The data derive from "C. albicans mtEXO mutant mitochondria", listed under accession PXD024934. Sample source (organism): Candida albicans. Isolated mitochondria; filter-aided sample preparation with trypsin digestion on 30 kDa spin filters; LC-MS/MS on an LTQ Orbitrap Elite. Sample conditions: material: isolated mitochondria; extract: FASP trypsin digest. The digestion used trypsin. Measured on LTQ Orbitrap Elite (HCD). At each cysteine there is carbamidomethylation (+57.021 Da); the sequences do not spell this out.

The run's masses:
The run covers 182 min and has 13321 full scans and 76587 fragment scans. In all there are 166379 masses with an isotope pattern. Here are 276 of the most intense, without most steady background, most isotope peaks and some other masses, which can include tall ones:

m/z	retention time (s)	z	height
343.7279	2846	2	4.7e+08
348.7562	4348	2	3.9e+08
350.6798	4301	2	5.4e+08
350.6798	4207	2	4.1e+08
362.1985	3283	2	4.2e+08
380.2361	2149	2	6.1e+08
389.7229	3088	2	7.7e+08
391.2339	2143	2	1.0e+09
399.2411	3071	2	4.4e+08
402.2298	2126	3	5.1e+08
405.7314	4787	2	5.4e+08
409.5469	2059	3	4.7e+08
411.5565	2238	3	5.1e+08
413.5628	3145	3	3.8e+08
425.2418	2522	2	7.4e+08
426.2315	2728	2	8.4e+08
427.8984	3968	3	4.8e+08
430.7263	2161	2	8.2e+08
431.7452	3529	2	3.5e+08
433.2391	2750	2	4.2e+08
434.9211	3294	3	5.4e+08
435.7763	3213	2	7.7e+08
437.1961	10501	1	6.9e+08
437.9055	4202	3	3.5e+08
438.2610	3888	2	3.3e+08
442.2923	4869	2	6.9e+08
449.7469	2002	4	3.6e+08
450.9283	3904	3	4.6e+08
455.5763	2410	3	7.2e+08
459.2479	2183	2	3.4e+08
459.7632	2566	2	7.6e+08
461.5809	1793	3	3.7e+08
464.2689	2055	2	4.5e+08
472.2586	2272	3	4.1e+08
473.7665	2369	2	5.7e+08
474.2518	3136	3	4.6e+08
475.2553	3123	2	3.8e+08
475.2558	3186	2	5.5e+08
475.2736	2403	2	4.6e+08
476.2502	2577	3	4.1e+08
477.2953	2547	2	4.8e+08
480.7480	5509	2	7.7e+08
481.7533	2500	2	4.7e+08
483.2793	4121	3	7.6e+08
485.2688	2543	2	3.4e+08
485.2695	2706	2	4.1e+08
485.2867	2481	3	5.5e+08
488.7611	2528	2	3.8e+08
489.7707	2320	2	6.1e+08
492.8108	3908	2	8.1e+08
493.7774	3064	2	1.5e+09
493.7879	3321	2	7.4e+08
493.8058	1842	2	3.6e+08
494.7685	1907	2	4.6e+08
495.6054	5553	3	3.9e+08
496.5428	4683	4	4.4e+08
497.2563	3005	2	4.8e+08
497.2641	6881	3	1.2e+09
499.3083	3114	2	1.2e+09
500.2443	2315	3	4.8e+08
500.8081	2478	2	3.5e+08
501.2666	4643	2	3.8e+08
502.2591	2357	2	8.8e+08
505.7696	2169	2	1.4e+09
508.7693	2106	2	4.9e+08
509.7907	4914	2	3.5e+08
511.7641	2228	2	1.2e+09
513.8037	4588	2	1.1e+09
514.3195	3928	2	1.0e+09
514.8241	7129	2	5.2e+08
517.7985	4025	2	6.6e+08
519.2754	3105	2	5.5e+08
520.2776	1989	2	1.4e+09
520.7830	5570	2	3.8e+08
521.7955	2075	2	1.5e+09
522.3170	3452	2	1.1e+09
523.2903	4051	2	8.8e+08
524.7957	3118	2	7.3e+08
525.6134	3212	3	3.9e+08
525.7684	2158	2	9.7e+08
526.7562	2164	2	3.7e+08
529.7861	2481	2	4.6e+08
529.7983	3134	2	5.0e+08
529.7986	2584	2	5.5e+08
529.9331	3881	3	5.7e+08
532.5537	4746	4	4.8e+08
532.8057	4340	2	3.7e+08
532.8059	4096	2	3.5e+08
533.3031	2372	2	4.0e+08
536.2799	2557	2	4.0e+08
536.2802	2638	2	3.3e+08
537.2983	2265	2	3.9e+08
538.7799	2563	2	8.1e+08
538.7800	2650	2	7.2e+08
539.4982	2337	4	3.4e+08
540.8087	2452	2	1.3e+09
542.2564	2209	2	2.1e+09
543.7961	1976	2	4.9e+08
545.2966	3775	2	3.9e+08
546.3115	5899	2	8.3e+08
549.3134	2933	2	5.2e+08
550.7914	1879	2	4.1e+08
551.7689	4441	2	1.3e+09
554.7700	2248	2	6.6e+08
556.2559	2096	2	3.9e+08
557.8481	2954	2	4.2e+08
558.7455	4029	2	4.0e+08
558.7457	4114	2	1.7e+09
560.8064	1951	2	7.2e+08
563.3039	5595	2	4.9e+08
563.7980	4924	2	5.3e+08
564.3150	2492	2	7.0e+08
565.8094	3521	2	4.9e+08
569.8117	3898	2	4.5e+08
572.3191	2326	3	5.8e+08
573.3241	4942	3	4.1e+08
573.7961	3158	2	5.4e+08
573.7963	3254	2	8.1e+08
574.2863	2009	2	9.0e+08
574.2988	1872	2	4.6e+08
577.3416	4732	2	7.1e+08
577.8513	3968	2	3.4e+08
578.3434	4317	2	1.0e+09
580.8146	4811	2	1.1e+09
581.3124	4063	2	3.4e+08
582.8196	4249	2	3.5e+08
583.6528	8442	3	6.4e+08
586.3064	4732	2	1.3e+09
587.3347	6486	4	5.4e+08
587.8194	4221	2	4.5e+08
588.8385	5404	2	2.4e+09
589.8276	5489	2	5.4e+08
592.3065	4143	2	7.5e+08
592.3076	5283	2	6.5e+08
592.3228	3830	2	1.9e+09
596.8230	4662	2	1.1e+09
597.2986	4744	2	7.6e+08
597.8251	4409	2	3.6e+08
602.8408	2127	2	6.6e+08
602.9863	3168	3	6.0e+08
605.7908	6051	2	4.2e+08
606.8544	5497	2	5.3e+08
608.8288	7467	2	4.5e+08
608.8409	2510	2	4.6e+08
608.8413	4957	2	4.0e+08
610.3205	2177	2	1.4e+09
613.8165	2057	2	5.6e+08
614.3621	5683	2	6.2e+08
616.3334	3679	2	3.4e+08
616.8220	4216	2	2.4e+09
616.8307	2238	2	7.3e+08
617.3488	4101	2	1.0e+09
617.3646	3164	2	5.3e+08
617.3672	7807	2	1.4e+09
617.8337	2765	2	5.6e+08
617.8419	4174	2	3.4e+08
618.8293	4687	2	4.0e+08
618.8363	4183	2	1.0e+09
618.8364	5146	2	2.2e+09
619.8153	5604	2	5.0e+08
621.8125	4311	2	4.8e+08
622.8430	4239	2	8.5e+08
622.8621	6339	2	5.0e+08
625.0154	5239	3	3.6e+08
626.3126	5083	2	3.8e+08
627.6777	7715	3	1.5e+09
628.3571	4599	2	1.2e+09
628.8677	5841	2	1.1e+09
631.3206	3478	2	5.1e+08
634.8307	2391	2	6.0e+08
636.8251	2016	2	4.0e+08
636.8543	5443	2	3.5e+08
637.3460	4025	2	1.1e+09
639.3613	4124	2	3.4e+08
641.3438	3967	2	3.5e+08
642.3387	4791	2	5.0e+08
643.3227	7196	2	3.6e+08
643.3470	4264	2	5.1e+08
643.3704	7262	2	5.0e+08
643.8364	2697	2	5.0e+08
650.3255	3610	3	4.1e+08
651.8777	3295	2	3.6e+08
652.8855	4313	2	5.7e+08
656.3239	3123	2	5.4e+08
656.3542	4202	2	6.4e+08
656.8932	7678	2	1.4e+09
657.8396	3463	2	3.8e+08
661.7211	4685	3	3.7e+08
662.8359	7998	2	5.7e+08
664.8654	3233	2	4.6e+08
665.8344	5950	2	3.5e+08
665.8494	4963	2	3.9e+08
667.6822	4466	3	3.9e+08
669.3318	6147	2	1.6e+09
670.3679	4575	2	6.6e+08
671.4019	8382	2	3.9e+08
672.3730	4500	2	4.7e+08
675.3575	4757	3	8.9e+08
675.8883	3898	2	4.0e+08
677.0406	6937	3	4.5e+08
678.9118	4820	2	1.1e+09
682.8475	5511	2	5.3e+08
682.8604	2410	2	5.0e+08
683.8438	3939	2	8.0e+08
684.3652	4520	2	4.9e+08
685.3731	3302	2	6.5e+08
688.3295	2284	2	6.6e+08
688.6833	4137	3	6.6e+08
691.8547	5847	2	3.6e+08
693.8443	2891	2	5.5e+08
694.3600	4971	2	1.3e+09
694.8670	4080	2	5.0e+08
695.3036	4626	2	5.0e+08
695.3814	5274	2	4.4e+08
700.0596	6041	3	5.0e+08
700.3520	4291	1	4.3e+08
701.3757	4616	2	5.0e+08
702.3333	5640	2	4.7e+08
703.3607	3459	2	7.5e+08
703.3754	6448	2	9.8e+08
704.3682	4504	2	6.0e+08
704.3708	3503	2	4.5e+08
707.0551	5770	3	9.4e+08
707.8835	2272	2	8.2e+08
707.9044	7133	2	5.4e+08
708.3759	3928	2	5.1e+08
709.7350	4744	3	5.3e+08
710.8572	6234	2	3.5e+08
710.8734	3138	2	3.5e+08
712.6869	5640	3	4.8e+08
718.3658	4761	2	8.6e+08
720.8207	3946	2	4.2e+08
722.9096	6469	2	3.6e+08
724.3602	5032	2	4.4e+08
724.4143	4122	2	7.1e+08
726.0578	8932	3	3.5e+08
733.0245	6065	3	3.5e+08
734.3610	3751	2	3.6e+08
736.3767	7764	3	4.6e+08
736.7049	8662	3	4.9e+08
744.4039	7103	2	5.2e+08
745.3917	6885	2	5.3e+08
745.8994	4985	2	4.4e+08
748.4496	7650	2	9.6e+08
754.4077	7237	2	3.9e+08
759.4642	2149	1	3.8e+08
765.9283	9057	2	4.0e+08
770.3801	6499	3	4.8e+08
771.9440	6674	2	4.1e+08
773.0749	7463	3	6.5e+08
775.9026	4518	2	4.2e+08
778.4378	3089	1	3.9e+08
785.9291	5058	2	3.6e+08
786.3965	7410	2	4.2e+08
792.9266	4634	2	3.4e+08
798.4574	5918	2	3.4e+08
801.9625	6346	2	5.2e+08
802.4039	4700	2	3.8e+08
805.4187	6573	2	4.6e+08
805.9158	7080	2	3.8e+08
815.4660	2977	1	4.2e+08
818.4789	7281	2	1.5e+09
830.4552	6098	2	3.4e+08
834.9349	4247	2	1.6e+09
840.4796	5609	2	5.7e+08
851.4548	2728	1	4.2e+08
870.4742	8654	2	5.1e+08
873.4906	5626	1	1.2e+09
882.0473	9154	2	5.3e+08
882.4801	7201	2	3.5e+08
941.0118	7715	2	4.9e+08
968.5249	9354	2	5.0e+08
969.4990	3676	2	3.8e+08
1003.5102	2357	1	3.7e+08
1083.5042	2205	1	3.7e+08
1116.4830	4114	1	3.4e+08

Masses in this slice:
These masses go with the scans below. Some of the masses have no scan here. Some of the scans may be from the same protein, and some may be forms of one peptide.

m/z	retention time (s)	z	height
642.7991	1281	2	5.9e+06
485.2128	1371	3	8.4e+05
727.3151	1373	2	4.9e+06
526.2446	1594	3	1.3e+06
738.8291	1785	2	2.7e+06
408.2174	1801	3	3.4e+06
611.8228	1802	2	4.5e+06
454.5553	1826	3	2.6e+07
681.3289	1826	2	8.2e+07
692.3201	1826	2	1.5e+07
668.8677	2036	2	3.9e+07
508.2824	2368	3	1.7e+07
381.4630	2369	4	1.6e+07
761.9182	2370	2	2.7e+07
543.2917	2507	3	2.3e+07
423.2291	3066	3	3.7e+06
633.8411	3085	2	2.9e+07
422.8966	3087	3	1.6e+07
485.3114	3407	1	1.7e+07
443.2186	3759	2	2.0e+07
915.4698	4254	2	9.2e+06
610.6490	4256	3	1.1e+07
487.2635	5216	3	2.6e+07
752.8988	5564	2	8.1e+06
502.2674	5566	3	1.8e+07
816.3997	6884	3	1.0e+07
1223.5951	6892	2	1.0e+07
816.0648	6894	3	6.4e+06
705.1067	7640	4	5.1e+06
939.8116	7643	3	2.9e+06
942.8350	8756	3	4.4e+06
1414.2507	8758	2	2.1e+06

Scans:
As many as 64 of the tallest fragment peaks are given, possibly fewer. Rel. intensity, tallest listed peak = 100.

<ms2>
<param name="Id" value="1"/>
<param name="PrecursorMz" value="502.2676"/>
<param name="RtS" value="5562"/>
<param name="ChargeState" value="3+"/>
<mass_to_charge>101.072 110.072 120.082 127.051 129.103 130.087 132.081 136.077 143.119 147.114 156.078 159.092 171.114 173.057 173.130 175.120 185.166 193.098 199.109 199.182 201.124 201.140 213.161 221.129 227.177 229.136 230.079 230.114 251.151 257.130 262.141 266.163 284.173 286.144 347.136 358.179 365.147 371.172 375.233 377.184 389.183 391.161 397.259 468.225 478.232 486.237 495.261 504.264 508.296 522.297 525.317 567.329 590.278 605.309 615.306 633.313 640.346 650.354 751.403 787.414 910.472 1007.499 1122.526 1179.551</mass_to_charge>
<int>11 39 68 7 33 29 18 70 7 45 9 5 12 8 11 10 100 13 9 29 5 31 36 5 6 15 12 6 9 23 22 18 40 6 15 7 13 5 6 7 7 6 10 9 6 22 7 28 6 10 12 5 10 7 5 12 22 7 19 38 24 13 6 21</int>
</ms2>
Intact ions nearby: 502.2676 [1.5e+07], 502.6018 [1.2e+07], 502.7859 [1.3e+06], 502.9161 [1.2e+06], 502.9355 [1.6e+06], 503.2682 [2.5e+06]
Peptide: VLIGDGYFDQLHK (confidence 0.99)
Source protein: Uncharacterized protein (CAALFM_C400050WA, A0A1D8PL18)
Annotated peaks:
- 147.114: y(1)
- 284.173: y(2)
- 397.259: y(3)
- 525.317: y(4)
- 640.346: y(5)
- 787.414: y(6)
- 1007.499: y(8)
- 1122.526: y(9)
- 1179.551: y(10)
- 590.278: y(10) 2+
- 213.161: b(2)
- 129.103: y(1)-H2O
- 130.087: y(1)-NH3
- 266.163: y(2)-H2O
- 508.296: y(4)-NH3
- 185.166: a(2)
- 143.119: int(IG-CO)
- 171.114: int(IG)
- 173.057: int(GD)
- 199.182: int(LI-CO)
- 227.177: int(LI)
- 230.079: int(GDG)
- 251.151: int(LH)
- 286.144: int(IGD)
- 391.161: int(FDQ)
- 101.072: Imm-Q
- 110.072: Imm-H
- 120.082: Imm-F
- 136.077: Imm-Y

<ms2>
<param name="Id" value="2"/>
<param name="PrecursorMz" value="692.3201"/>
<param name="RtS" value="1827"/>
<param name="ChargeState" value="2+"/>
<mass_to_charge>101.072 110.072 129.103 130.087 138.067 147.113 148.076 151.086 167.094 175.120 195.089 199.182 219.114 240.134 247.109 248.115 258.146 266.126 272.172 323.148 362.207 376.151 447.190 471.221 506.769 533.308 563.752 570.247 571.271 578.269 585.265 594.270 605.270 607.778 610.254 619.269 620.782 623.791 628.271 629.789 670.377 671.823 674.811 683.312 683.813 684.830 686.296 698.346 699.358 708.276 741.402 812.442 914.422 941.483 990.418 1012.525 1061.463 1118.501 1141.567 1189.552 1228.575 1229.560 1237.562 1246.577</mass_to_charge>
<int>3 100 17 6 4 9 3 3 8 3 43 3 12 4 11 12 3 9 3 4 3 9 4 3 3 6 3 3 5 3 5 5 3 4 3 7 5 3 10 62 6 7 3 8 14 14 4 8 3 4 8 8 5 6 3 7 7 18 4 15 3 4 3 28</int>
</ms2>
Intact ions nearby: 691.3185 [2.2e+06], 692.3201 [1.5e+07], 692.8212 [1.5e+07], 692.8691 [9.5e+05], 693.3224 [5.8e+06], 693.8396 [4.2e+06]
Peptide: not identified

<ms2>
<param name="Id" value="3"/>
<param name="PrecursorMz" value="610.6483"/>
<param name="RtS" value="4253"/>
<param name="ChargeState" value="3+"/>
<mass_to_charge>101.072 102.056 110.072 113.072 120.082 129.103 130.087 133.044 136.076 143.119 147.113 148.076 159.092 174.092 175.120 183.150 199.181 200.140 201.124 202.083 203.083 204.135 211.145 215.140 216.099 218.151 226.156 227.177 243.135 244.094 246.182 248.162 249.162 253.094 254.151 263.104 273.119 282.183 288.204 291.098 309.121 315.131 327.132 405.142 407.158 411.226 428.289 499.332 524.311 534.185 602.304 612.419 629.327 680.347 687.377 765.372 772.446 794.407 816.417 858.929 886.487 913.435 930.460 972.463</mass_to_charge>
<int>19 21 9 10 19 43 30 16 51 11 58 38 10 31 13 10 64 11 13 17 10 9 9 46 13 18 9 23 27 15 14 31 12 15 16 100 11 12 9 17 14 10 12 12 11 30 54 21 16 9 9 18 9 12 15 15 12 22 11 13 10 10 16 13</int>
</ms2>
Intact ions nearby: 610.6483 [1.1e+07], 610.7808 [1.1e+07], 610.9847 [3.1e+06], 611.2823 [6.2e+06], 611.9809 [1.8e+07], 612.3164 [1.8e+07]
Peptide: LEEVTNARDELANEVK (confidence 0.90)
Source protein: Eisosome protein 1 (EIS1, A0A1D8PJ10)
Annotated peaks:
- 147.113: y(1)
- 246.182: y(2)
- 680.347: y(12) 2+
- 794.407: y(14) 2+
- 858.929: y(15) 2+
- 243.135: b(2)
- 129.103: y(1)-H2O
- 130.087: y(1)-NH3
- 215.140: a(2)
- 102.056: Imm-E

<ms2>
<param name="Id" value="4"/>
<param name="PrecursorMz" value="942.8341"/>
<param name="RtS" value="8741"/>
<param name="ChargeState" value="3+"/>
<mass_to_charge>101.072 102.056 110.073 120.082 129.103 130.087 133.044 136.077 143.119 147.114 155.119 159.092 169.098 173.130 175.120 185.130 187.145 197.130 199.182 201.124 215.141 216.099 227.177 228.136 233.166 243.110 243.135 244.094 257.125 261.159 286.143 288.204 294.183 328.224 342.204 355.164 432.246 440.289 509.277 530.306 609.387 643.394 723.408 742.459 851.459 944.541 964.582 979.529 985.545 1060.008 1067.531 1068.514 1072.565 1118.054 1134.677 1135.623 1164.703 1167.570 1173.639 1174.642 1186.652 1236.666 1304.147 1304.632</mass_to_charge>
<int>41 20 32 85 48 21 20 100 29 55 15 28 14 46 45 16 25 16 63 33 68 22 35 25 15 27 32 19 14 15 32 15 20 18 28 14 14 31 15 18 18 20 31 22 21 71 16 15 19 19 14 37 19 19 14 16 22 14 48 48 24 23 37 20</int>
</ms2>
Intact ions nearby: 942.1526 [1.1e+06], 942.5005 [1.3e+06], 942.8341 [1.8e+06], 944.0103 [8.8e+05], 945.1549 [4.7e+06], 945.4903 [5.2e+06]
Peptide: DGLLNQVQTNAAINSITSNEVLNQIR as its M+1 isotope (confidence 0.75); DGLLN(deam)QVQTNAAINSITSNEVLNQIR (confidence 0.05); another sequence or form (confidence 0.20)
The 1 Da shift has two readings: isotope or deamidation.
Source protein: Uncharacterized protein (CAALFM_C400050WA, A0A1D8PL18), if the peptide is right
Annotated peaks for the first candidate:
- 175.120: y(1)
- 288.204: y(2)
- 530.306: y(4)
- 643.394: y(5)
- 742.459: y(6)
- 985.545: y(8)
- 1072.565: y(9)
- 1173.639: y(10)
- 979.529: y(18) 2+
- 286.143: b(3)
- 101.072: Imm-Q
- 102.056: Imm-E
- 1174.642: y(10) M+1

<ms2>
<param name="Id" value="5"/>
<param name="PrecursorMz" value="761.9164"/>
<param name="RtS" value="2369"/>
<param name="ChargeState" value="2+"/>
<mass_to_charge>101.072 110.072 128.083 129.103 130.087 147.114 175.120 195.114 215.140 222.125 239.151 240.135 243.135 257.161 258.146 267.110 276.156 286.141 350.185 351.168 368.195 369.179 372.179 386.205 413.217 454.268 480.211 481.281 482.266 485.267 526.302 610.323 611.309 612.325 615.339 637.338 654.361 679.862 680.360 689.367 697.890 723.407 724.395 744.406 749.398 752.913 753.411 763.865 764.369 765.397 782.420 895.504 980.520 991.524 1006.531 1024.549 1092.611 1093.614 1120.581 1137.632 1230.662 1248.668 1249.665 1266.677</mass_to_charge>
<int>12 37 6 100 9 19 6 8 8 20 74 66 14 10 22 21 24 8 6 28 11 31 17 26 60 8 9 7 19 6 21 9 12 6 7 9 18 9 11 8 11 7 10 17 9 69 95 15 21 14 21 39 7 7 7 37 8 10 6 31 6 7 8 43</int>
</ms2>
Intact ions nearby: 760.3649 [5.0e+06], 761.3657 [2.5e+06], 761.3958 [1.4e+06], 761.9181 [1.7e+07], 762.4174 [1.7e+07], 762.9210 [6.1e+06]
Peptide: QKELELQQLHEK (confidence 0.99)
Source protein: Eisosome protein 1 (EIS1, A0A1D8PJ10)
Annotated peaks:
- 147.114: y(1)
- 276.156: y(2)
- 413.217: y(3)
- 526.302: y(4)
- 654.361: y(5)
- 782.420: y(6)
- 895.504: y(7)
- 1024.549: y(8)
- 1137.632: y(9)
- 1266.677: y(10)
- 697.890: y(11) 2+
- 257.161: b(2)
- 386.205: b(3)
- 129.103: y(1)-H2O
- 130.087: y(1)-NH3
- 258.146: y(2)-H2O
- 637.338: y(5)-NH3
- 765.397: y(6)-NH3
- 1006.531: y(8)-H2O
- 1248.668: y(10)-H2O
- 239.151: b(2)-H2O
- 240.135: b(2)-NH3
- 368.195: b(3)-H2O
- 369.179: b(3)-NH3
- 481.281: b(4)-H2O
- 482.266: b(4)-NH3
- 610.323: b(5)-H2O
- 611.309: b(5)-NH3
- 723.407: b(6)-H2O
- 724.395: b(6)-NH3
- 1092.611: b(9)-H2O
- 1230.662: b(10)-NH3
- 615.339: b(10)-H2O 2+
- 679.862: b(11)-H2O 2+
- 101.072: a(1)
- 752.913: precursor-H2O 2+
- 753.411: precursor-NH3 2+
- 215.140: int(EL-CO)
- 243.135: int(EL)
- 267.110: int(HE)
- 372.179: int(ELE)
- 485.267: int(ELEL)
- 110.072: Imm-H
- 680.360: b(11)-H2O 2+ M+1
- 1093.614: b(9)-H2O M+1
- 1249.665: y(10)-H2O M+1

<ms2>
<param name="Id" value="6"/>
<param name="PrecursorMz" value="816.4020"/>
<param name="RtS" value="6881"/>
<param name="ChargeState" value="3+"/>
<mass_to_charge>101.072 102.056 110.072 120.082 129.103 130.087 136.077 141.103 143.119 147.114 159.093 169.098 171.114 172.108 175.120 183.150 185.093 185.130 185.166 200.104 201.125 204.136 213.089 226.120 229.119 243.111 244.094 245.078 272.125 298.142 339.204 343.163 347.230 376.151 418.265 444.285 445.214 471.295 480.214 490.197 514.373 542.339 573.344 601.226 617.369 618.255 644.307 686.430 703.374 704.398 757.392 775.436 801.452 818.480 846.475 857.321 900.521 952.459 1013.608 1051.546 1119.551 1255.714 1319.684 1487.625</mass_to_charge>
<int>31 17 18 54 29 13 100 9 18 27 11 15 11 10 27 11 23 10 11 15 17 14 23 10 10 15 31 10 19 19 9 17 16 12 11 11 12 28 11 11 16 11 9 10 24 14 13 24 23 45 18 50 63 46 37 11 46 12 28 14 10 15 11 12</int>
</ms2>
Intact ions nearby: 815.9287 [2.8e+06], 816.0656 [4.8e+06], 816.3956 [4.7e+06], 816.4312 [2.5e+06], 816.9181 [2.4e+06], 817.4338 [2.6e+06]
Peptide: QAPAEFLNQDEEDLAASGAAASLK as its M+1 isotope (confidence 0.90)
Source protein: Eisosome protein 1 (EIS1, A0A1D8PJ10)
Annotated peaks:
- 147.114: y(1)
- 347.230: y(3)
- 418.265: y(4)
- 617.369: y(7)
- 704.398: y(8)
- 775.436: y(9)
- 846.475: y(10)
- 200.104: b(2)
- 644.307: b(6)
- 757.392: b(7)
- 1487.625: b(13)
- 129.103: y(1)-H2O
- 130.087: y(1)-NH3
- 201.125: y(4)-NH3 2+
- 471.295: y(5)-H2O
- 542.339: y(6)-H2O
- 480.214: b(5)-NH3
- 101.072: a(1)
- 172.108: a(2)
- 298.142: int(PAE)
- 445.214: int(PAEF)
- 102.056: Imm-E
- 120.082: Imm-F

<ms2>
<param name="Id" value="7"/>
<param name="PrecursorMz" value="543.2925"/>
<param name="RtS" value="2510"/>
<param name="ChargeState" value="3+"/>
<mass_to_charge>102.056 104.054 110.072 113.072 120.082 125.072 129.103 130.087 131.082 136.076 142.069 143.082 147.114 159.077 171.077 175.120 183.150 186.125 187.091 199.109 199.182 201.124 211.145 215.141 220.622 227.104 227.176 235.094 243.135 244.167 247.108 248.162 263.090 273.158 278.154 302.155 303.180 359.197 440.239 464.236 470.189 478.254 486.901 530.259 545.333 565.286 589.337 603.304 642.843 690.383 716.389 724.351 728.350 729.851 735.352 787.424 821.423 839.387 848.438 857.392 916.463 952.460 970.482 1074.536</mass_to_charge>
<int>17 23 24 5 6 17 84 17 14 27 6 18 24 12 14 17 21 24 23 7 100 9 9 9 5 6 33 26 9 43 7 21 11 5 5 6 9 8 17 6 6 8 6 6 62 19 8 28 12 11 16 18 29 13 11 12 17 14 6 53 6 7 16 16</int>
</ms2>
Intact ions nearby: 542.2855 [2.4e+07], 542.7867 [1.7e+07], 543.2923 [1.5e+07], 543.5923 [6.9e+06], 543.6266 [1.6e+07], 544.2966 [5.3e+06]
Peptide: ASGKPLSAEALYHQR (confidence 0.99)
Source protein: Eisosome protein 1 (EIS1, A0A1D8PJ10)
Annotated peaks:
- 175.120: y(1)
- 303.180: y(2)
- 440.239: y(3)
- 220.622: y(3) 2+
- 603.304: y(4)
- 302.155: y(4) 2+
- 716.389: y(5)
- 787.424: y(6)
- 916.463: y(7)
- 1074.536: y(9)
- 642.843: y(11) 2+
- 159.077: b(2)
- 970.482: y(8)-NH3
- 131.082: a(2)
- 273.158: int(SGK)
- 102.056: Imm-E
- 110.072: Imm-H
- 136.076: Imm-Y

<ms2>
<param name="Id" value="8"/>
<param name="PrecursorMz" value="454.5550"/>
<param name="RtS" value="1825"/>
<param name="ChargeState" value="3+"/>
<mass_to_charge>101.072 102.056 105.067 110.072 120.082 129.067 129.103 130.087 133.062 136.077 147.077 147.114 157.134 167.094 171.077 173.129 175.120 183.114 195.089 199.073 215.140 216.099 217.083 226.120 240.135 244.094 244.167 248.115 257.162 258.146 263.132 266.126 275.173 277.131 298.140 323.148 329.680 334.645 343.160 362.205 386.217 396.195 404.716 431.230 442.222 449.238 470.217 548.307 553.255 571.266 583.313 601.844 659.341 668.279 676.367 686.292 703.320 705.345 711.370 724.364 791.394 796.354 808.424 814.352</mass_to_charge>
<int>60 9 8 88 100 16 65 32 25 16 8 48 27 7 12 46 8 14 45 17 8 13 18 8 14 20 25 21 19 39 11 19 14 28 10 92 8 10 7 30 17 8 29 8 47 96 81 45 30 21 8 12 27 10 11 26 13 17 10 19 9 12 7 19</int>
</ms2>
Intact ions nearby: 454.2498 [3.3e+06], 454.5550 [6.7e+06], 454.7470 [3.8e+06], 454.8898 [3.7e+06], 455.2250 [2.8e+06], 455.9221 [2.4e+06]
Peptide: HGAGFTDQVSSQK (confidence 0.99)
Source protein: Eisosome protein 1 (EIS1, A0A1D8PJ10)
Annotated peaks:
- 147.114: y(1)
- 275.173: y(2)
- 362.205: y(3)
- 449.238: y(4)
- 548.307: y(5)
- 676.367: y(6)
- 791.394: y(7)
- 195.089: b(2)
- 266.126: b(3)
- 323.148: b(4)
- 470.217: b(5)
- 571.266: b(6)
- 686.292: b(7)
- 814.352: b(8)
- 129.103: y(1)-H2O
- 130.087: y(1)-NH3
- 257.162: y(2)-H2O
- 258.146: y(2)-NH3
- 431.230: y(4)-H2O
- 659.341: y(6)-NH3
- 329.680: y(6)-H2O 2+
- 248.115: b(3)-H2O
- 553.255: b(6)-H2O
- 277.131: b(6)-H2O 2+
- 668.279: b(7)-H2O
- 334.645: b(7)-H2O 2+
- 167.094: a(2)
- 442.222: a(5)
- 129.067: int(GA)
- 199.073: int(TD-H2O)
- 216.099: int(SQ)
- 217.083: int(TD)
- 244.094: int(DQ)
- 343.160: int(DQV)
- 101.072: Imm-Q
- 110.072: Imm-H
- 120.082: Imm-F

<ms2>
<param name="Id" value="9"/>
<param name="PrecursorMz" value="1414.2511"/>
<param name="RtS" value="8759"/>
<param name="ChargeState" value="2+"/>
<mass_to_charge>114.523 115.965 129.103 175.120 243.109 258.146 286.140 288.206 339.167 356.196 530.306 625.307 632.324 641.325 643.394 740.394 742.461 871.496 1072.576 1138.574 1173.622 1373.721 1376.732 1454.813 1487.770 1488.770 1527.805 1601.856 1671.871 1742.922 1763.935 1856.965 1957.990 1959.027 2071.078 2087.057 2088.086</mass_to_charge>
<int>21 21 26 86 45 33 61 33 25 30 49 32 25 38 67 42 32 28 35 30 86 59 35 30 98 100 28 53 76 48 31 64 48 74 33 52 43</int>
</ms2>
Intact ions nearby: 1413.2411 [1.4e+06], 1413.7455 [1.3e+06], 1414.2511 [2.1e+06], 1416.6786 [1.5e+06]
Peptide: DGLLNQVQTNAAIN(deam)SITSNEVLNQIR as its M+1 isotope (confidence 0.65); DGLLNQVQTNAAINSITSNEVLNQIR as its M+2 isotope (confidence 0.10); DGLLNQVQTN(deam)AAINSITSNEVLNQIR as its M+1 isotope (confidence 0.10)
The 1 Da shift has two readings: isotope or deamidation.
Source protein: Uncharacterized protein (CAALFM_C400050WA, A0A1D8PL18)
Annotated peaks for the first candidate:
- 175.120: y(1)
- 288.206: y(2)
- 530.306: y(4)
- 643.394: y(5)
- 742.461: y(6)
- 871.496: y(7)
- 1072.576: y(9)
- 1173.622: y(10)
- 1373.721: y(12)
- 1488.770: y(13)
- 1601.856: y(14)
- 1959.027: y(18)
- 2087.057: y(19)
- 286.140: b(3)
- 641.325: b(6)
- 740.394: b(7)
- 258.146: a(3)
- 243.109: int(NQ)
- 356.196: int(LNQ)

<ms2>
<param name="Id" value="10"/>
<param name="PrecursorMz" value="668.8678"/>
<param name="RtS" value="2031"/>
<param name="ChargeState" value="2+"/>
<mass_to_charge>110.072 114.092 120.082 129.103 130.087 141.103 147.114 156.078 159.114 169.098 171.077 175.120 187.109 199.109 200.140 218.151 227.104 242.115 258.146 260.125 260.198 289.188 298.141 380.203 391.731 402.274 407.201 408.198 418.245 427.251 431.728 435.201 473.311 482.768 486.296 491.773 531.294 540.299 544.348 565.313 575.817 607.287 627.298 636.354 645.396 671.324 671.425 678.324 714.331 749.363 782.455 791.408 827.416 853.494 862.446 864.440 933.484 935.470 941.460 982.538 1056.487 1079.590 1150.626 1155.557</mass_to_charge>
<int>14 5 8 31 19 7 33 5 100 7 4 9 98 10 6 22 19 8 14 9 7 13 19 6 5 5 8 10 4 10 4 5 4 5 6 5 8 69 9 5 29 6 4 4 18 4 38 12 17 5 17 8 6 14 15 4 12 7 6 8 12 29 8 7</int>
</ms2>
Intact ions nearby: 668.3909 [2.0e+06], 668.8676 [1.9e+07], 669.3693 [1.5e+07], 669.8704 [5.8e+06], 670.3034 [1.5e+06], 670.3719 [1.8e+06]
Peptide: SVAPEAHTAALAAK (confidence 0.99)
Source protein: Eisosome protein 1 (EIS1, A0A1D8PJ10)
Annotated peaks:
- 147.114: y(1)
- 218.151: y(2)
- 289.188: y(3)
- 402.274: y(4)
- 473.311: y(5)
- 544.348: y(6)
- 645.396: y(7)
- 782.455: y(8)
- 391.731: y(8) 2+
- 853.494: y(9)
- 427.251: y(9) 2+
- 982.538: y(10)
- 491.773: y(10) 2+
- 1079.590: y(11)
- 540.299: y(11) 2+
- 1150.626: y(12)
- 575.817: y(12) 2+
- 187.109: b(2)
- 258.146: b(3)
- 935.470: b(10)
- 129.103: y(1)-H2O
- 130.087: y(1)-NH3
- 200.140: y(2)-H2O
- 418.245: y(9)-H2O 2+
- 482.768: y(10)-H2O 2+
- 531.294: y(11)-H2O 2+
- 169.098: b(2)-H2O
- 159.114: a(2)
- 199.109: int(PE-CO)
- 227.104: int(PE)
- 298.141: int(APE)
- 435.201: int(PEAH)
- 607.287: int(PEAHTA)
- 110.072: Imm-H

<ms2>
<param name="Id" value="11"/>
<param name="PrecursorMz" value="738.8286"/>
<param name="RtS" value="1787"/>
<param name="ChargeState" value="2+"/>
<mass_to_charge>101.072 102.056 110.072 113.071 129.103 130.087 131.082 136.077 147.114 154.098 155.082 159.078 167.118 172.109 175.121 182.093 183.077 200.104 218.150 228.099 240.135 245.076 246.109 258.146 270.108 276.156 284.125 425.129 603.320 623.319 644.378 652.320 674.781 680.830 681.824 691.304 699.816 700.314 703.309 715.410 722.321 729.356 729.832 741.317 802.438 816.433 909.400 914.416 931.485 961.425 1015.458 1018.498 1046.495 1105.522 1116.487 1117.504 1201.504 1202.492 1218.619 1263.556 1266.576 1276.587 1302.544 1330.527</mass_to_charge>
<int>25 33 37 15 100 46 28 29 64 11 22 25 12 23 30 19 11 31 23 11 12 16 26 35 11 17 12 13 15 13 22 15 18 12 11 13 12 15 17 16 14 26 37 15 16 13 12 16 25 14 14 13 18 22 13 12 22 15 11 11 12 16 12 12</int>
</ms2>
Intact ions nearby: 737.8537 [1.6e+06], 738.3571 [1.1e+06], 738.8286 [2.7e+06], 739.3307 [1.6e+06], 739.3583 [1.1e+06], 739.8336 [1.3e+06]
Peptide: ASEDLNKEYEEK with a sodium ion in place of a proton (+21.982 Da) (unlocalised) (confidence 0.40); another sequence or form (confidence 0.60)
Source protein: Eisosome protein 1 (EIS1, A0A1D8PJ10), if the peptide is right
Annotated peaks:
- 147.114: y(1)
- 276.156: y(2)
- 961.425: y(7)
- 703.309: y(11) 2+
- 159.078: b(2)
- 1201.504: b(10)
- 1330.527: b(11)
- 129.103: y(1)-H2O
- 130.087: y(1)-NH3
- 258.146: y(2)-H2O
- 270.108: b(3)-H2O
- 131.082: a(2)
- 1302.544: a(11)
- 729.832: precursor-H2O 2+
- 102.056: Imm-E
- 136.077: Imm-Y

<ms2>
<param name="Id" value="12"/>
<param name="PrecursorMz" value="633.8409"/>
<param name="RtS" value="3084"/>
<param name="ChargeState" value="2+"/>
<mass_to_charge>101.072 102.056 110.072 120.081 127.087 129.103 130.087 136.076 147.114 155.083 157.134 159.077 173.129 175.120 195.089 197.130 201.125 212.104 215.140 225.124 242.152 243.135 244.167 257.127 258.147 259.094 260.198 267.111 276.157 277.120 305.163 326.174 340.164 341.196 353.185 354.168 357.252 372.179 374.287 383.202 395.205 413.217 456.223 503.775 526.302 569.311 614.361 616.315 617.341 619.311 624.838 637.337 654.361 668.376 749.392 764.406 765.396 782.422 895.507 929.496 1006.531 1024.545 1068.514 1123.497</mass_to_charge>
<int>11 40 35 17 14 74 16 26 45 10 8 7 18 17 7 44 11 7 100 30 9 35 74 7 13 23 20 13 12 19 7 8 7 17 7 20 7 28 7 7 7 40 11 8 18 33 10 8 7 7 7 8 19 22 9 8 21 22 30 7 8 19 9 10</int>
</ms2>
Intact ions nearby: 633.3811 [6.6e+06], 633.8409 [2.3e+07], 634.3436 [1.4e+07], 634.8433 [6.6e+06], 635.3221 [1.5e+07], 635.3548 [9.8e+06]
Relative to scan 5, this peptide measures about 256.15 Da lighter. Recurring here: that scan's y(1), y(2), y(3), y(4), y(5), y(6), y(7) and y(8).
Peptide: ELELQQLHEK (confidence 0.99)
Source protein: Eisosome protein 1 (EIS1, A0A1D8PJ10)
Annotated peaks:
- 147.114: y(1)
- 276.157: y(2)
- 413.217: y(3)
- 526.302: y(4)
- 654.361: y(5)
- 782.422: y(6)
- 895.507: y(7)
- 1024.545: y(8)
- 243.135: b(2)
- 372.179: b(3)
- 129.103: y(1)-H2O
- 130.087: y(1)-NH3
- 258.147: y(2)-H2O
- 395.205: y(3)-H2O
- 637.337: y(5)-NH3
- 764.406: y(6)-H2O
- 765.396: y(6)-NH3
- 383.202: y(6)-NH3 2+
- 1006.531: y(8)-H2O
- 503.775: y(8)-H2O 2+
- 225.124: b(2)-H2O
- 354.168: b(3)-H2O
- 102.056: a(1)
- 215.140: a(2)
- 624.838: precursor-H2O 2+
- 242.152: int(LQ)
- 257.127: int(QQ)
- 267.111: int(HE)
- 101.072: Imm-Q
- 110.072: Imm-H

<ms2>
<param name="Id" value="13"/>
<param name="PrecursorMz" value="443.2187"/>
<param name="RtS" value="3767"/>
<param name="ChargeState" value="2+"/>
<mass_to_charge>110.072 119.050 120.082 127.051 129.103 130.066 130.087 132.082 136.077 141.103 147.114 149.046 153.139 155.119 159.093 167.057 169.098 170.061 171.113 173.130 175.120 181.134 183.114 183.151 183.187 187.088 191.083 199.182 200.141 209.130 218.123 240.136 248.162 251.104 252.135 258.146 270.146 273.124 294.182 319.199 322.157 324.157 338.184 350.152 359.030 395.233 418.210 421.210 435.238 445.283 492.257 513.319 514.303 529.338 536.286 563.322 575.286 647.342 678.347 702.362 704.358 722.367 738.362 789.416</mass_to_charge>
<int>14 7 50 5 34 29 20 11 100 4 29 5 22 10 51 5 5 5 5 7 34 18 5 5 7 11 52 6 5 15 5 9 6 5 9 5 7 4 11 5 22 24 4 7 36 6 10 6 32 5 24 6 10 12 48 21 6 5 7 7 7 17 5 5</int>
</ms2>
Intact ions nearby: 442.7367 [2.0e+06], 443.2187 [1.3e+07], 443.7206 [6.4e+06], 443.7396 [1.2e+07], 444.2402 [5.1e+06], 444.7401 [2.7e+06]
Peptide: no confident match

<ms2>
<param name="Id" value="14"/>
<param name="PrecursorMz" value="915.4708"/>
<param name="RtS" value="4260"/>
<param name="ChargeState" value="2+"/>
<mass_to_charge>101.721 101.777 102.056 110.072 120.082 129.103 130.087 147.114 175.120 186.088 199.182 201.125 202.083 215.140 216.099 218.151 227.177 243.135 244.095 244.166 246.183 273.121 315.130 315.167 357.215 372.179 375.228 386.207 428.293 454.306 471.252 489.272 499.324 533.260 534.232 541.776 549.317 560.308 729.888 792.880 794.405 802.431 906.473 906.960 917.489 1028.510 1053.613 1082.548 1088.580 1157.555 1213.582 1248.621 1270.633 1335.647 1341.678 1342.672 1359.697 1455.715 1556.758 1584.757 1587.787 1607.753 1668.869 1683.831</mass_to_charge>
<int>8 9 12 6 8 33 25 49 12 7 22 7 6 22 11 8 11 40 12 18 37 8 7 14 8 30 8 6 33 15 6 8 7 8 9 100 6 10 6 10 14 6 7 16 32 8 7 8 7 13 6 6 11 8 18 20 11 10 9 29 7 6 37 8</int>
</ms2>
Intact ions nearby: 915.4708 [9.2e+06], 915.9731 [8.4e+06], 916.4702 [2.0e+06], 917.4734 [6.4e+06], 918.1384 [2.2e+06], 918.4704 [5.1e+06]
The same neutral mass as scan 3, in a different charge state and at about the same time. Shared peaks include scan 3's b(2), y(1), y(2) and y(14) 2+.
Peptide: LEEVTNARDELANEVK (confidence 0.99)
Source protein: Eisosome protein 1 (EIS1, A0A1D8PJ10)
Annotated peaks:
- 147.114: y(1)
- 246.183: y(2)
- 375.228: y(3)
- 489.272: y(4)
- 560.308: y(5)
- 802.431: y(7)
- 1359.697: y(12)
- 729.888: y(13) 2+
- 1587.787: y(14)
- 794.405: y(14) 2+
- 243.135: b(2)
- 372.179: b(3)
- 471.252: b(4)
- 1028.510: b(9)
- 1157.555: b(10)
- 1270.633: b(11)
- 1341.678: b(12)
- 1455.715: b(13)
- 1584.757: b(14)
- 792.880: b(14) 2+
- 1683.831: b(15)
- 129.103: y(1)-H2O
- 130.087: y(1)-NH3
- 357.215: y(3)-H2O
- 1342.672: y(12)-NH3
- 215.140: a(2)
- 1556.758: a(14)
- 906.473: precursor-H2O 2+
- 906.960: precursor-NH3 2+
- 186.088: int(NA)
- 201.125: int(VT)
- 216.099: int(TN)
- 244.095: int(NE)
- 315.130: int(ANE)
- 315.167: int(VTN)
- 386.207: int(VTNA)
- 102.056: Imm-E

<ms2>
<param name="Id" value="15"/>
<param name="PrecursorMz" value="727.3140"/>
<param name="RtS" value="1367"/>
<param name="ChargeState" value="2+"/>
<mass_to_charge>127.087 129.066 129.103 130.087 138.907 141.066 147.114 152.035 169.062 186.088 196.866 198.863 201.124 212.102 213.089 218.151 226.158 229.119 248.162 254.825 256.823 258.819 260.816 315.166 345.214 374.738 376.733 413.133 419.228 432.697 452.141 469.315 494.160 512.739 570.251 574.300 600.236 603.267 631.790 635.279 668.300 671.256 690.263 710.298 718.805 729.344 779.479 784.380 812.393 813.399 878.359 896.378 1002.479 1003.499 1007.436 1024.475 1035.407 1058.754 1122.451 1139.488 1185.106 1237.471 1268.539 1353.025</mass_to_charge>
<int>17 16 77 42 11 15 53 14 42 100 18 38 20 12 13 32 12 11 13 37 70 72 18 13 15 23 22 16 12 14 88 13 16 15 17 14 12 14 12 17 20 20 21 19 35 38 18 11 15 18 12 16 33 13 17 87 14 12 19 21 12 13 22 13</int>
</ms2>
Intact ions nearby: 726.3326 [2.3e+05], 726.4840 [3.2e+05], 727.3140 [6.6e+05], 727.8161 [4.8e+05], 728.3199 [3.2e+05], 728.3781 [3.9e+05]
Peptide: GQEDPDASAAASNAK, carrying a sodium ion in place of a proton (+21.982 Da) at an undetermined site (confidence 0.90)
Source protein: Eisosome protein 1 (EIS1, A0A1D8PJ10)
Annotated peaks:
- 147.114: y(1)
- 218.151: y(2)
- 419.228: y(4)
- 1002.479: y(11)
- 1139.488: y(12)
- 570.251: y(12) 2+
- 1268.539: y(13)
- 186.088: b(2)
- 452.141: b(4)
- 1035.407: b(11)
- 1122.451: b(12)
- 129.103: y(1)-H2O
- 130.087: y(1)-NH3
- 201.124: y(2)-NH3
- 315.166: y(3)-NH3
- 169.062: b(2)-NH3
- 718.805: precursor-NH3 2+

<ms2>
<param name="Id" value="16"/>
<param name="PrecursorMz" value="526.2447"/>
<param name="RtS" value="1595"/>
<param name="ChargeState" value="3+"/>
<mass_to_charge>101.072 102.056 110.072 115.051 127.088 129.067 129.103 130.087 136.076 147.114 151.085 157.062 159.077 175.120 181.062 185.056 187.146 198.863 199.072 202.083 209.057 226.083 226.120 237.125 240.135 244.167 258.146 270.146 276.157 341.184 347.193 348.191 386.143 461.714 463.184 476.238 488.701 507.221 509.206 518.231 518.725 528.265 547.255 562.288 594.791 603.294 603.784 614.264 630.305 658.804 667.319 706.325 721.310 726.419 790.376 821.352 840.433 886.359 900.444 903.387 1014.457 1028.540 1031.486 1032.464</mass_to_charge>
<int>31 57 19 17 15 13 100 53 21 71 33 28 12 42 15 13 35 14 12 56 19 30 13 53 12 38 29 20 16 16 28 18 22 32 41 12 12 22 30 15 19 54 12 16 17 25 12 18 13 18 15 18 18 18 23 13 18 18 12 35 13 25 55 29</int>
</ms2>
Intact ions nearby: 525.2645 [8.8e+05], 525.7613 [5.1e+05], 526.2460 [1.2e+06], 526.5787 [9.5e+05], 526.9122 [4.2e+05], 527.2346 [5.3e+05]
Peptide: ENQDRIDTEEAEK (confidence 0.99)
Source protein: Eisosome protein 1 (EIS1, A0A1D8PJ10)
Annotated peaks:
- 147.114: y(1)
- 276.157: y(2)
- 347.193: y(3)
- 476.238: y(4)
- 706.325: y(6)
- 821.352: y(7)
- 603.294: y(10) 2+
- 667.319: y(11) 2+
- 129.103: y(1)-H2O
- 130.087: y(1)-NH3
- 258.146: y(2)-H2O
- 658.804: y(11)-NH3 2+
- 226.083: b(2)-H2O
- 102.056: a(1)
- 101.072: Imm-Q

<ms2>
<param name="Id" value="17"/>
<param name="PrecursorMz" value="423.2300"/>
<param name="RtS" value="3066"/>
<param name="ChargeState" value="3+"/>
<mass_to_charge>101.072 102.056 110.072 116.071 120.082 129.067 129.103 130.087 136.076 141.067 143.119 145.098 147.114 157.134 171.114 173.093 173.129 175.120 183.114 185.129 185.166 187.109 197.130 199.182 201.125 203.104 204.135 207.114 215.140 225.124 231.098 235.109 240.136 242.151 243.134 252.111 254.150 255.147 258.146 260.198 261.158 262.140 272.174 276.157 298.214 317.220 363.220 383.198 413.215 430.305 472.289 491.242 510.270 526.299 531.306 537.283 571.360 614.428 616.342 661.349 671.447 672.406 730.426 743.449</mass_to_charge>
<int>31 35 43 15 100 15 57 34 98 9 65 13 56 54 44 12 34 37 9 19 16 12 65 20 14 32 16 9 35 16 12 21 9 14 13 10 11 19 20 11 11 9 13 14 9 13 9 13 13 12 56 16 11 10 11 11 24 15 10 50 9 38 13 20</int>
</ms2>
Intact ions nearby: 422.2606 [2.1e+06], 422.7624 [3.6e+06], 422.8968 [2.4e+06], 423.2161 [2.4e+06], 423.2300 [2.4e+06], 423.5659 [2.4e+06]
Peptide: ELELQQLHEK as its M+1 isotope (confidence 0.99)
Source protein: Eisosome protein 1 (EIS1, A0A1D8PJ10)
Annotated peaks:
- 147.114: y(1)
- 276.157: y(2)
- 413.215: y(3)
- 207.114: y(3) 2+
- 526.299: y(4)
- 243.134: b(2)
- 129.103: y(1)-H2O
- 130.087: y(1)-NH3
- 258.146: y(2)-H2O
- 383.198: y(6)-NH3 2+
- 225.124: b(2)-H2O
- 102.056: a(1)
- 215.140: a(2)
- 101.072: Imm-Q
- 110.072: Imm-H

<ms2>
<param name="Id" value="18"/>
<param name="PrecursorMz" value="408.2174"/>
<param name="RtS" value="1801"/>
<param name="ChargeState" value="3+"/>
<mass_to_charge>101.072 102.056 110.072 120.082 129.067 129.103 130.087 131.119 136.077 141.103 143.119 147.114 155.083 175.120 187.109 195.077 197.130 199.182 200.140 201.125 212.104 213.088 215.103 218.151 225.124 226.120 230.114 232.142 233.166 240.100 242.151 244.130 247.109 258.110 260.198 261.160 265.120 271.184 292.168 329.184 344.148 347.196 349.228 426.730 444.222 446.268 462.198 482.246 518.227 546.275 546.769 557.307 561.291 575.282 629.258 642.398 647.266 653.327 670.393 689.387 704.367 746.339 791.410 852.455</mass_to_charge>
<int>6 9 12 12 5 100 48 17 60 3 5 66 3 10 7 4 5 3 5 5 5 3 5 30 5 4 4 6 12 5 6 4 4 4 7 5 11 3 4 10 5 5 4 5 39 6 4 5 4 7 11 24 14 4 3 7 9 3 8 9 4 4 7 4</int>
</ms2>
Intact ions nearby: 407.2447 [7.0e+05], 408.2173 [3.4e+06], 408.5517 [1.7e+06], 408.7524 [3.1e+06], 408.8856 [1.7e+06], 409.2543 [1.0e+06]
Peptide: LQEYKDVEAK (confidence 0.99)
Source protein: Eisosome protein 1 (EIS1, A0A1D8PJ10)
Annotated peaks:
- 147.114: y(1)
- 218.151: y(2)
- 347.196: y(3)
- 446.268: y(4)
- 561.291: y(5)
- 689.387: y(6)
- 852.455: y(7)
- 426.730: y(7) 2+
- 242.151: b(2)
- 129.103: y(1)-H2O
- 130.087: y(1)-NH3
- 200.140: y(2)-H2O
- 201.125: y(2)-NH3
- 329.184: y(3)-H2O
- 482.246: y(8)-H2O 2+
- 546.275: y(9)-H2O 2+
- 546.769: y(9)-NH3 2+
- 225.124: b(2)-NH3
- 187.109: int(DV-CO)
- 215.103: int(DV)
- 230.114: int(QE-CO)
- 240.100: int(QE-H2O)
- 244.130: int(KD)
- 258.110: int(QE)
- 292.168: int(YK)
- 344.148: int(DVE)
- 101.072: Imm-Q
- 102.056: Imm-E
- 136.077: Imm-Y

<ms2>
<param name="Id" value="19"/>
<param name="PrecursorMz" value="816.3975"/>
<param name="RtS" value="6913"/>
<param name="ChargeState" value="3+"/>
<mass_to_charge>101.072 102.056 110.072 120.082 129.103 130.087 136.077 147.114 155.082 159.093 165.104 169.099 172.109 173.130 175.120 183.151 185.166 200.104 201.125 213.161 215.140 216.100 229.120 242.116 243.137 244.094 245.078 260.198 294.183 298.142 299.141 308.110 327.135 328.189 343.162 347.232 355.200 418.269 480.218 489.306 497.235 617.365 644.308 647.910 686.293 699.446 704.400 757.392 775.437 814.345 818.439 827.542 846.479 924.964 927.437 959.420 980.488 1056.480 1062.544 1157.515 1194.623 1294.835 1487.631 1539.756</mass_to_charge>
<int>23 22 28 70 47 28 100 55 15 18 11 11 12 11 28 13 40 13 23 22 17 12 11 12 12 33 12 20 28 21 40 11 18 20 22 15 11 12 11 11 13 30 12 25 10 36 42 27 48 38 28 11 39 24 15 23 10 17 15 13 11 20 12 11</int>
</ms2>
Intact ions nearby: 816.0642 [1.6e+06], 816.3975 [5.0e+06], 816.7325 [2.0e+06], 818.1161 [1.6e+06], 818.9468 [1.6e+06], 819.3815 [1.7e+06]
Peptide: QAPAEFLNQDEEDLAASGAAASLK as its M+1 isotope (confidence 0.70); QAPAEFLN(deam)QDEEDLAASGAAASLK (confidence 0.20); QAPAEFLNQ(deam)DEEDLAASGAAASLK (confidence 0.05)
The 1 Da shift has two readings: isotope or deamidation.
Source protein: Eisosome protein 1 (EIS1, A0A1D8PJ10)
Annotated peaks for the first candidate:
- 147.114: y(1)
- 260.198: y(2)
- 347.232: y(3)
- 418.269: y(4)
- 489.306: y(5)
- 617.365: y(7)
- 704.400: y(8)
- 775.437: y(9)
- 846.479: y(10)
- 200.104: b(2)
- 497.235: b(5)
- 644.308: b(6)
- 757.392: b(7)
- 1487.631: b(13)
- 129.103: y(1)-H2O
- 130.087: y(1)-NH3
- 201.125: y(4)-NH3 2+
- 101.072: a(1)
- 172.109: a(2)
- 216.100: int(ASG)
- 298.142: int(PAE)
- 102.056: Imm-E
- 120.082: Imm-F

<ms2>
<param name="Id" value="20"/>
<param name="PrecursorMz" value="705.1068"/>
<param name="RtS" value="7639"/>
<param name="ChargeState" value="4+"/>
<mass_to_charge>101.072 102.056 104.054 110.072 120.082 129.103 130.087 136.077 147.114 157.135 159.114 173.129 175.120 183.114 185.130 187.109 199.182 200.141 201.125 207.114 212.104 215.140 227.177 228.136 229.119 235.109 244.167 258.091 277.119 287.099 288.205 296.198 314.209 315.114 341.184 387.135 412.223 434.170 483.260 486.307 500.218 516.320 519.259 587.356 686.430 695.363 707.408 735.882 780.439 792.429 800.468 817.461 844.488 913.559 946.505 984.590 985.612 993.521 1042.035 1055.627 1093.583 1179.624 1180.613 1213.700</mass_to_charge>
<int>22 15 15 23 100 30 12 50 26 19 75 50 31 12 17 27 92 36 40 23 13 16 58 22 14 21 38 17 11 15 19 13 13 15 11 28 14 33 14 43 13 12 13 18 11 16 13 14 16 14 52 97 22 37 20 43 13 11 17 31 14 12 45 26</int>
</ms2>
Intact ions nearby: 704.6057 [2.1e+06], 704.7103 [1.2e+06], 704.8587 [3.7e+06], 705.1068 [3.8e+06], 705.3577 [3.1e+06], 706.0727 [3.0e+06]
Peptide: SVFGNDIPCEILYNYHLAHITNPK as its M+2 isotope (confidence 0.85); another sequence or form (confidence 0.15)
Source protein: Uncharacterized protein (CAALFM_C400050WA, A0A1D8PL18)
Annotated peaks:
- 147.114: y(1)
- 244.167: y(2)
- 780.439: y(7)
- 735.882: y(12) 2+
- 792.429: y(13) 2+
- 1042.035: y(17) 2+
- 187.109: b(2)
- 129.103: y(1)-H2O
- 130.087: y(1)-NH3
- 341.184: y(3)-NH3
- 159.114: a(2)
- 287.099: int(GND)
- 387.135: int(PCE)
- 434.170: int(FGND)
- 500.218: int(IPCE)
- 102.056: Imm-E
- 110.072: Imm-H
- 120.082: Imm-F
- 136.077: Imm-Y

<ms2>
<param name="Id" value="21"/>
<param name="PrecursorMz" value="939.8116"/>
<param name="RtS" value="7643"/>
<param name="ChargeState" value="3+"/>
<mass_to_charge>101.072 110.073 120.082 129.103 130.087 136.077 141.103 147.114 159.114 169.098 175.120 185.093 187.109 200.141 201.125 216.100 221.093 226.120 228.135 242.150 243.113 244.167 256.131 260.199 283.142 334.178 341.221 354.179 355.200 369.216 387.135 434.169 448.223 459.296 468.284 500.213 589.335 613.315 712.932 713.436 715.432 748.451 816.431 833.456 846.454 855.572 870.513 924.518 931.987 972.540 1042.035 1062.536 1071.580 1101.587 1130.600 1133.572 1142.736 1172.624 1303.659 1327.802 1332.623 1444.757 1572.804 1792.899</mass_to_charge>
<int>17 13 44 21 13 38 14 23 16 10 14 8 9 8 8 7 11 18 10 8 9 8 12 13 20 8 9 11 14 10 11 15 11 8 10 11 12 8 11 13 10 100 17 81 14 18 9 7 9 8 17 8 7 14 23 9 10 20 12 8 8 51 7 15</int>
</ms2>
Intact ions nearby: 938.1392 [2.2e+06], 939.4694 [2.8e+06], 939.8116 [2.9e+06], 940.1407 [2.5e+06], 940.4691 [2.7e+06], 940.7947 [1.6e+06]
Peptide: SVFGNDIPCEILYNYHLAHITNPK as its M+2 isotope (confidence 0.60); another sequence or form (confidence 0.40)
Source protein: Uncharacterized protein (CAALFM_C400050WA, A0A1D8PL18), if the peptide is right
Annotated peaks:
- 147.114: y(1)
- 244.167: y(2)
- 1042.035: y(17) 2+
- 187.109: b(2)
- 334.178: b(3)
- 129.103: y(1)-H2O
- 130.087: y(1)-NH3
- 169.098: b(2)-H2O
- 159.114: a(2)
- 387.135: int(PCE)
- 434.169: int(FGND)
- 110.073: Imm-H
- 120.082: Imm-F
- 136.077: Imm-Y

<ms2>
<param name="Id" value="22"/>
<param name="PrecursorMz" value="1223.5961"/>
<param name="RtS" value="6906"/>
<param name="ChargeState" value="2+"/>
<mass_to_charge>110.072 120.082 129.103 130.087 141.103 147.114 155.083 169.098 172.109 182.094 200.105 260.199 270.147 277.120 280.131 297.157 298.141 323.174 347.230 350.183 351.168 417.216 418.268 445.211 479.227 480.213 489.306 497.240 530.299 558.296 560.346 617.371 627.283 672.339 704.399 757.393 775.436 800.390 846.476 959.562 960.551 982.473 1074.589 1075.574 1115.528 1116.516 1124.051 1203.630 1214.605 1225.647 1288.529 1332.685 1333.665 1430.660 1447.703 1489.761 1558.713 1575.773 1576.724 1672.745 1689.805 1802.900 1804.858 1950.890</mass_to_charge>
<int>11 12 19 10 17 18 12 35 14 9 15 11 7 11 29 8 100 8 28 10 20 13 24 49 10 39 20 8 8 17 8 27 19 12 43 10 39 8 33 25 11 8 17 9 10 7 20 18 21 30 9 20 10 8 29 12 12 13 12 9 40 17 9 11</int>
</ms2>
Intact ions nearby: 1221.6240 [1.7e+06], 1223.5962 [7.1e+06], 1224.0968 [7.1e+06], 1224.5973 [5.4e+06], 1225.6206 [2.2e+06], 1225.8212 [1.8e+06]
Peptide: QAPAEFLNQDEEDLAASGAAASLK (confidence 0.99)
Source protein: Eisosome protein 1 (EIS1, A0A1D8PJ10)
Annotated peaks:
- 147.114: y(1)
- 260.199: y(2)
- 347.230: y(3)
- 418.268: y(4)
- 489.306: y(5)
- 560.346: y(6)
- 617.371: y(7)
- 704.399: y(8)
- 775.436: y(9)
- 846.476: y(10)
- 959.562: y(11)
- 1074.589: y(12)
- 1203.630: y(13)
- 1332.685: y(14)
- 1447.703: y(15)
- 1575.773: y(16)
- 1689.805: y(17)
- 1802.900: y(18)
- 1124.051: y(22) 2+
- 200.105: b(2)
- 297.157: b(3)
- 497.240: b(5)
- 757.393: b(7)
- 129.103: y(1)-H2O
- 130.087: y(1)-NH3
- 1430.660: y(15)-NH3
- 1115.528: y(22)-NH3 2+
- 182.094: b(2)-H2O
- 280.131: b(3)-NH3
- 350.183: b(4)-H2O
- 351.168: b(4)-NH3
- 479.227: b(5)-H2O
- 480.213: b(5)-NH3
- 627.283: b(6)-NH3
- 982.473: b(9)-NH3
- 172.109: a(2)
- 1214.605: precursor-H2O 2+
- 141.103: int(AP-CO)
- 169.098: int(AP)
- 277.120: int(EF)
- 298.141: int(PAE)
- 445.211: int(PAEF)
- 558.296: int(PAEFL)
- 672.339: int(PAEFLN)
- 120.082: Imm-F

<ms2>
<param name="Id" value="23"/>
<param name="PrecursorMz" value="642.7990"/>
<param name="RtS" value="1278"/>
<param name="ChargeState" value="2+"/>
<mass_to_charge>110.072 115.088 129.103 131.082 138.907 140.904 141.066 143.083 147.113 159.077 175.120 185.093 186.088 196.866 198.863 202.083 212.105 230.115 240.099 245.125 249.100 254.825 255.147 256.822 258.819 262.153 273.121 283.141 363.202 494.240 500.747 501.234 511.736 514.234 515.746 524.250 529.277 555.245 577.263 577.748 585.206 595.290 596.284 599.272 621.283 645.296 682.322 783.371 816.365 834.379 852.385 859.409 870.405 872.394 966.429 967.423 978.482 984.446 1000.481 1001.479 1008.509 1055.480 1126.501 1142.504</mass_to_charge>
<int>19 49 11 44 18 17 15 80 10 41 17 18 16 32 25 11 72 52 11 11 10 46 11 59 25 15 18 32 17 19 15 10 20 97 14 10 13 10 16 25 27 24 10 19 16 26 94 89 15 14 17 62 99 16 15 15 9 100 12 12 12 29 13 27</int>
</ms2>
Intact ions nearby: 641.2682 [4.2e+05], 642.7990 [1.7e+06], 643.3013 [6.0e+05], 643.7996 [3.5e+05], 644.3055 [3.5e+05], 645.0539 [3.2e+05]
Peptide: AASANSTSTMTSR (confidence 0.99)
Source protein: Eisosome protein 1 (EIS1, A0A1D8PJ10)
Annotated peaks:
- 175.120: y(1)
- 262.153: y(2)
- 363.202: y(3)
- 494.240: y(4)
- 595.290: y(5)
- 682.322: y(6)
- 783.371: y(7)
- 870.405: y(8)
- 984.446: y(9)
- 1055.480: y(10)
- 1142.504: y(11)
- 143.083: b(2)
- 230.115: b(3)
- 245.125: y(2)-NH3
- 852.385: y(8)-H2O
- 966.429: y(9)-H2O
- 967.423: y(9)-NH3
- 212.105: b(3)-H2O
- 283.141: b(4)-H2O
- 115.088: a(2)
- 131.082: int(AS-CO)
- 141.066: int(AS-H2O)
- 159.077: int(AS)
- 186.088: int(AN)
- 202.083: int(NS)
- 273.121: int(SAN)

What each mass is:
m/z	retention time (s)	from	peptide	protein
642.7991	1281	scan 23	AASANSTSTMTSR	EIS1
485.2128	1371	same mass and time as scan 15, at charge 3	GQEDPDASAAASNAK and a sodium ion in place of a proton (+21.982 Da), position not fixed by the fragments	EIS1
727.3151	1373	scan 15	GQEDPDASAAASNAK and a sodium ion in place of a proton (+21.982 Da), position not fixed by the fragments	EIS1
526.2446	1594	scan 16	ENQDRIDTEEAEK	EIS1
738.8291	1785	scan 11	ASEDLNKEYEEK + a sodium ion in place of a proton (+21.982 Da) (site open) (only a guess)	EIS1, if the peptide is right
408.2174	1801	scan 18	LQEYKDVEAK	EIS1
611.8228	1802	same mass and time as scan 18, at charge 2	LQEYKDVEAK	EIS1
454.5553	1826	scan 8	HGAGFTDQVSSQK	EIS1
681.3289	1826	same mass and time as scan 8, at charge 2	HGAGFTDQVSSQK	EIS1
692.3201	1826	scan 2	not assigned	-
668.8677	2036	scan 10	SVAPEAHTAALAAK	EIS1
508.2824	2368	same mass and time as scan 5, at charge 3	QKELELQQLHEK	EIS1
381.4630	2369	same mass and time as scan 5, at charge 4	QKELELQQLHEK	EIS1
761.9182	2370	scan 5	QKELELQQLHEK	EIS1
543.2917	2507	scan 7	ASGKPLSAEALYHQR	EIS1
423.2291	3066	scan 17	ELELQQLHEK as its M+1 isotope	EIS1
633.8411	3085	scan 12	ELELQQLHEK	EIS1
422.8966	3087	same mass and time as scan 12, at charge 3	ELELQQLHEK	EIS1
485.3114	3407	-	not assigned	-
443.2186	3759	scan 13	not assigned	-
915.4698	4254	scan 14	LEEVTNARDELANEVK	EIS1
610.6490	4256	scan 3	LEEVTNARDELANEVK	EIS1
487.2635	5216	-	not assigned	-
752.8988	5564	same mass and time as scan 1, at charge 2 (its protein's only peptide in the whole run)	VLIGDGYFDQLHK	Uncharacterized protein (A0A1D8PL18) (rests on one peptide)
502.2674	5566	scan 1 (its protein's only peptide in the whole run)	VLIGDGYFDQLHK	Uncharacterized protein (A0A1D8PL18) (rests on one peptide)
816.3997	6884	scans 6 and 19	QAPAEFLNQDEEDLAASGAAASLK as its M+1 isotope	EIS1
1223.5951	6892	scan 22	QAPAEFLNQDEEDLAASGAAASLK	EIS1
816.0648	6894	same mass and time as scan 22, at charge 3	QAPAEFLNQDEEDLAASGAAASLK	EIS1
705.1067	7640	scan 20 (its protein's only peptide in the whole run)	SVFGNDIPCEILYNYHLAHITNPK as its M+2 isotope	Uncharacterized protein (A0A1D8PL18) (rests on one peptide)
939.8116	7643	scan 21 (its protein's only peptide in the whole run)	SVFGNDIPCEILYNYHLAHITNPK as its M+2 isotope (uncertain)	Uncharacterized protein (A0A1D8PL18), if the peptide is right (rests on one peptide)
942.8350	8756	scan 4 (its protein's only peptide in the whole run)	DGLLNQVQTNAAINSITSNEVLNQIR as its M+1 isotope (uncertain)	Uncharacterized protein (A0A1D8PL18), if the peptide is right (rests on one peptide)
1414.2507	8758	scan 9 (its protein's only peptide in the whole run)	DGLLNQVQTNAAIN(deam)SITSNEVLNQIR as its M+1 isotope (uncertain)	Uncharacterized protein (A0A1D8PL18) (rests on one peptide)

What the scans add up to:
- Scans 1, 9 and 20: 3 peptides of Uncharacterized protein (CAALFM_C400050WA, A0A1D8PL18). These scans cover residues 62-124 of its 282 residues. Scans 4 and 21 may belong here too.
- Scans 3, 5, 6, 7, 8, 10, 12, 14, 15, 16, 17, 18, 19, 22 and 23: 11 peptides of Eisosome protein 1 (EIS1, A0A1D8PJ10). These scans cover residues 8-22, 64-77, 87-101, 130-142, 197-233, 345-356, 409-418, 432-444 and 477-492 of its 816 residues. Scan 11 may belong here too.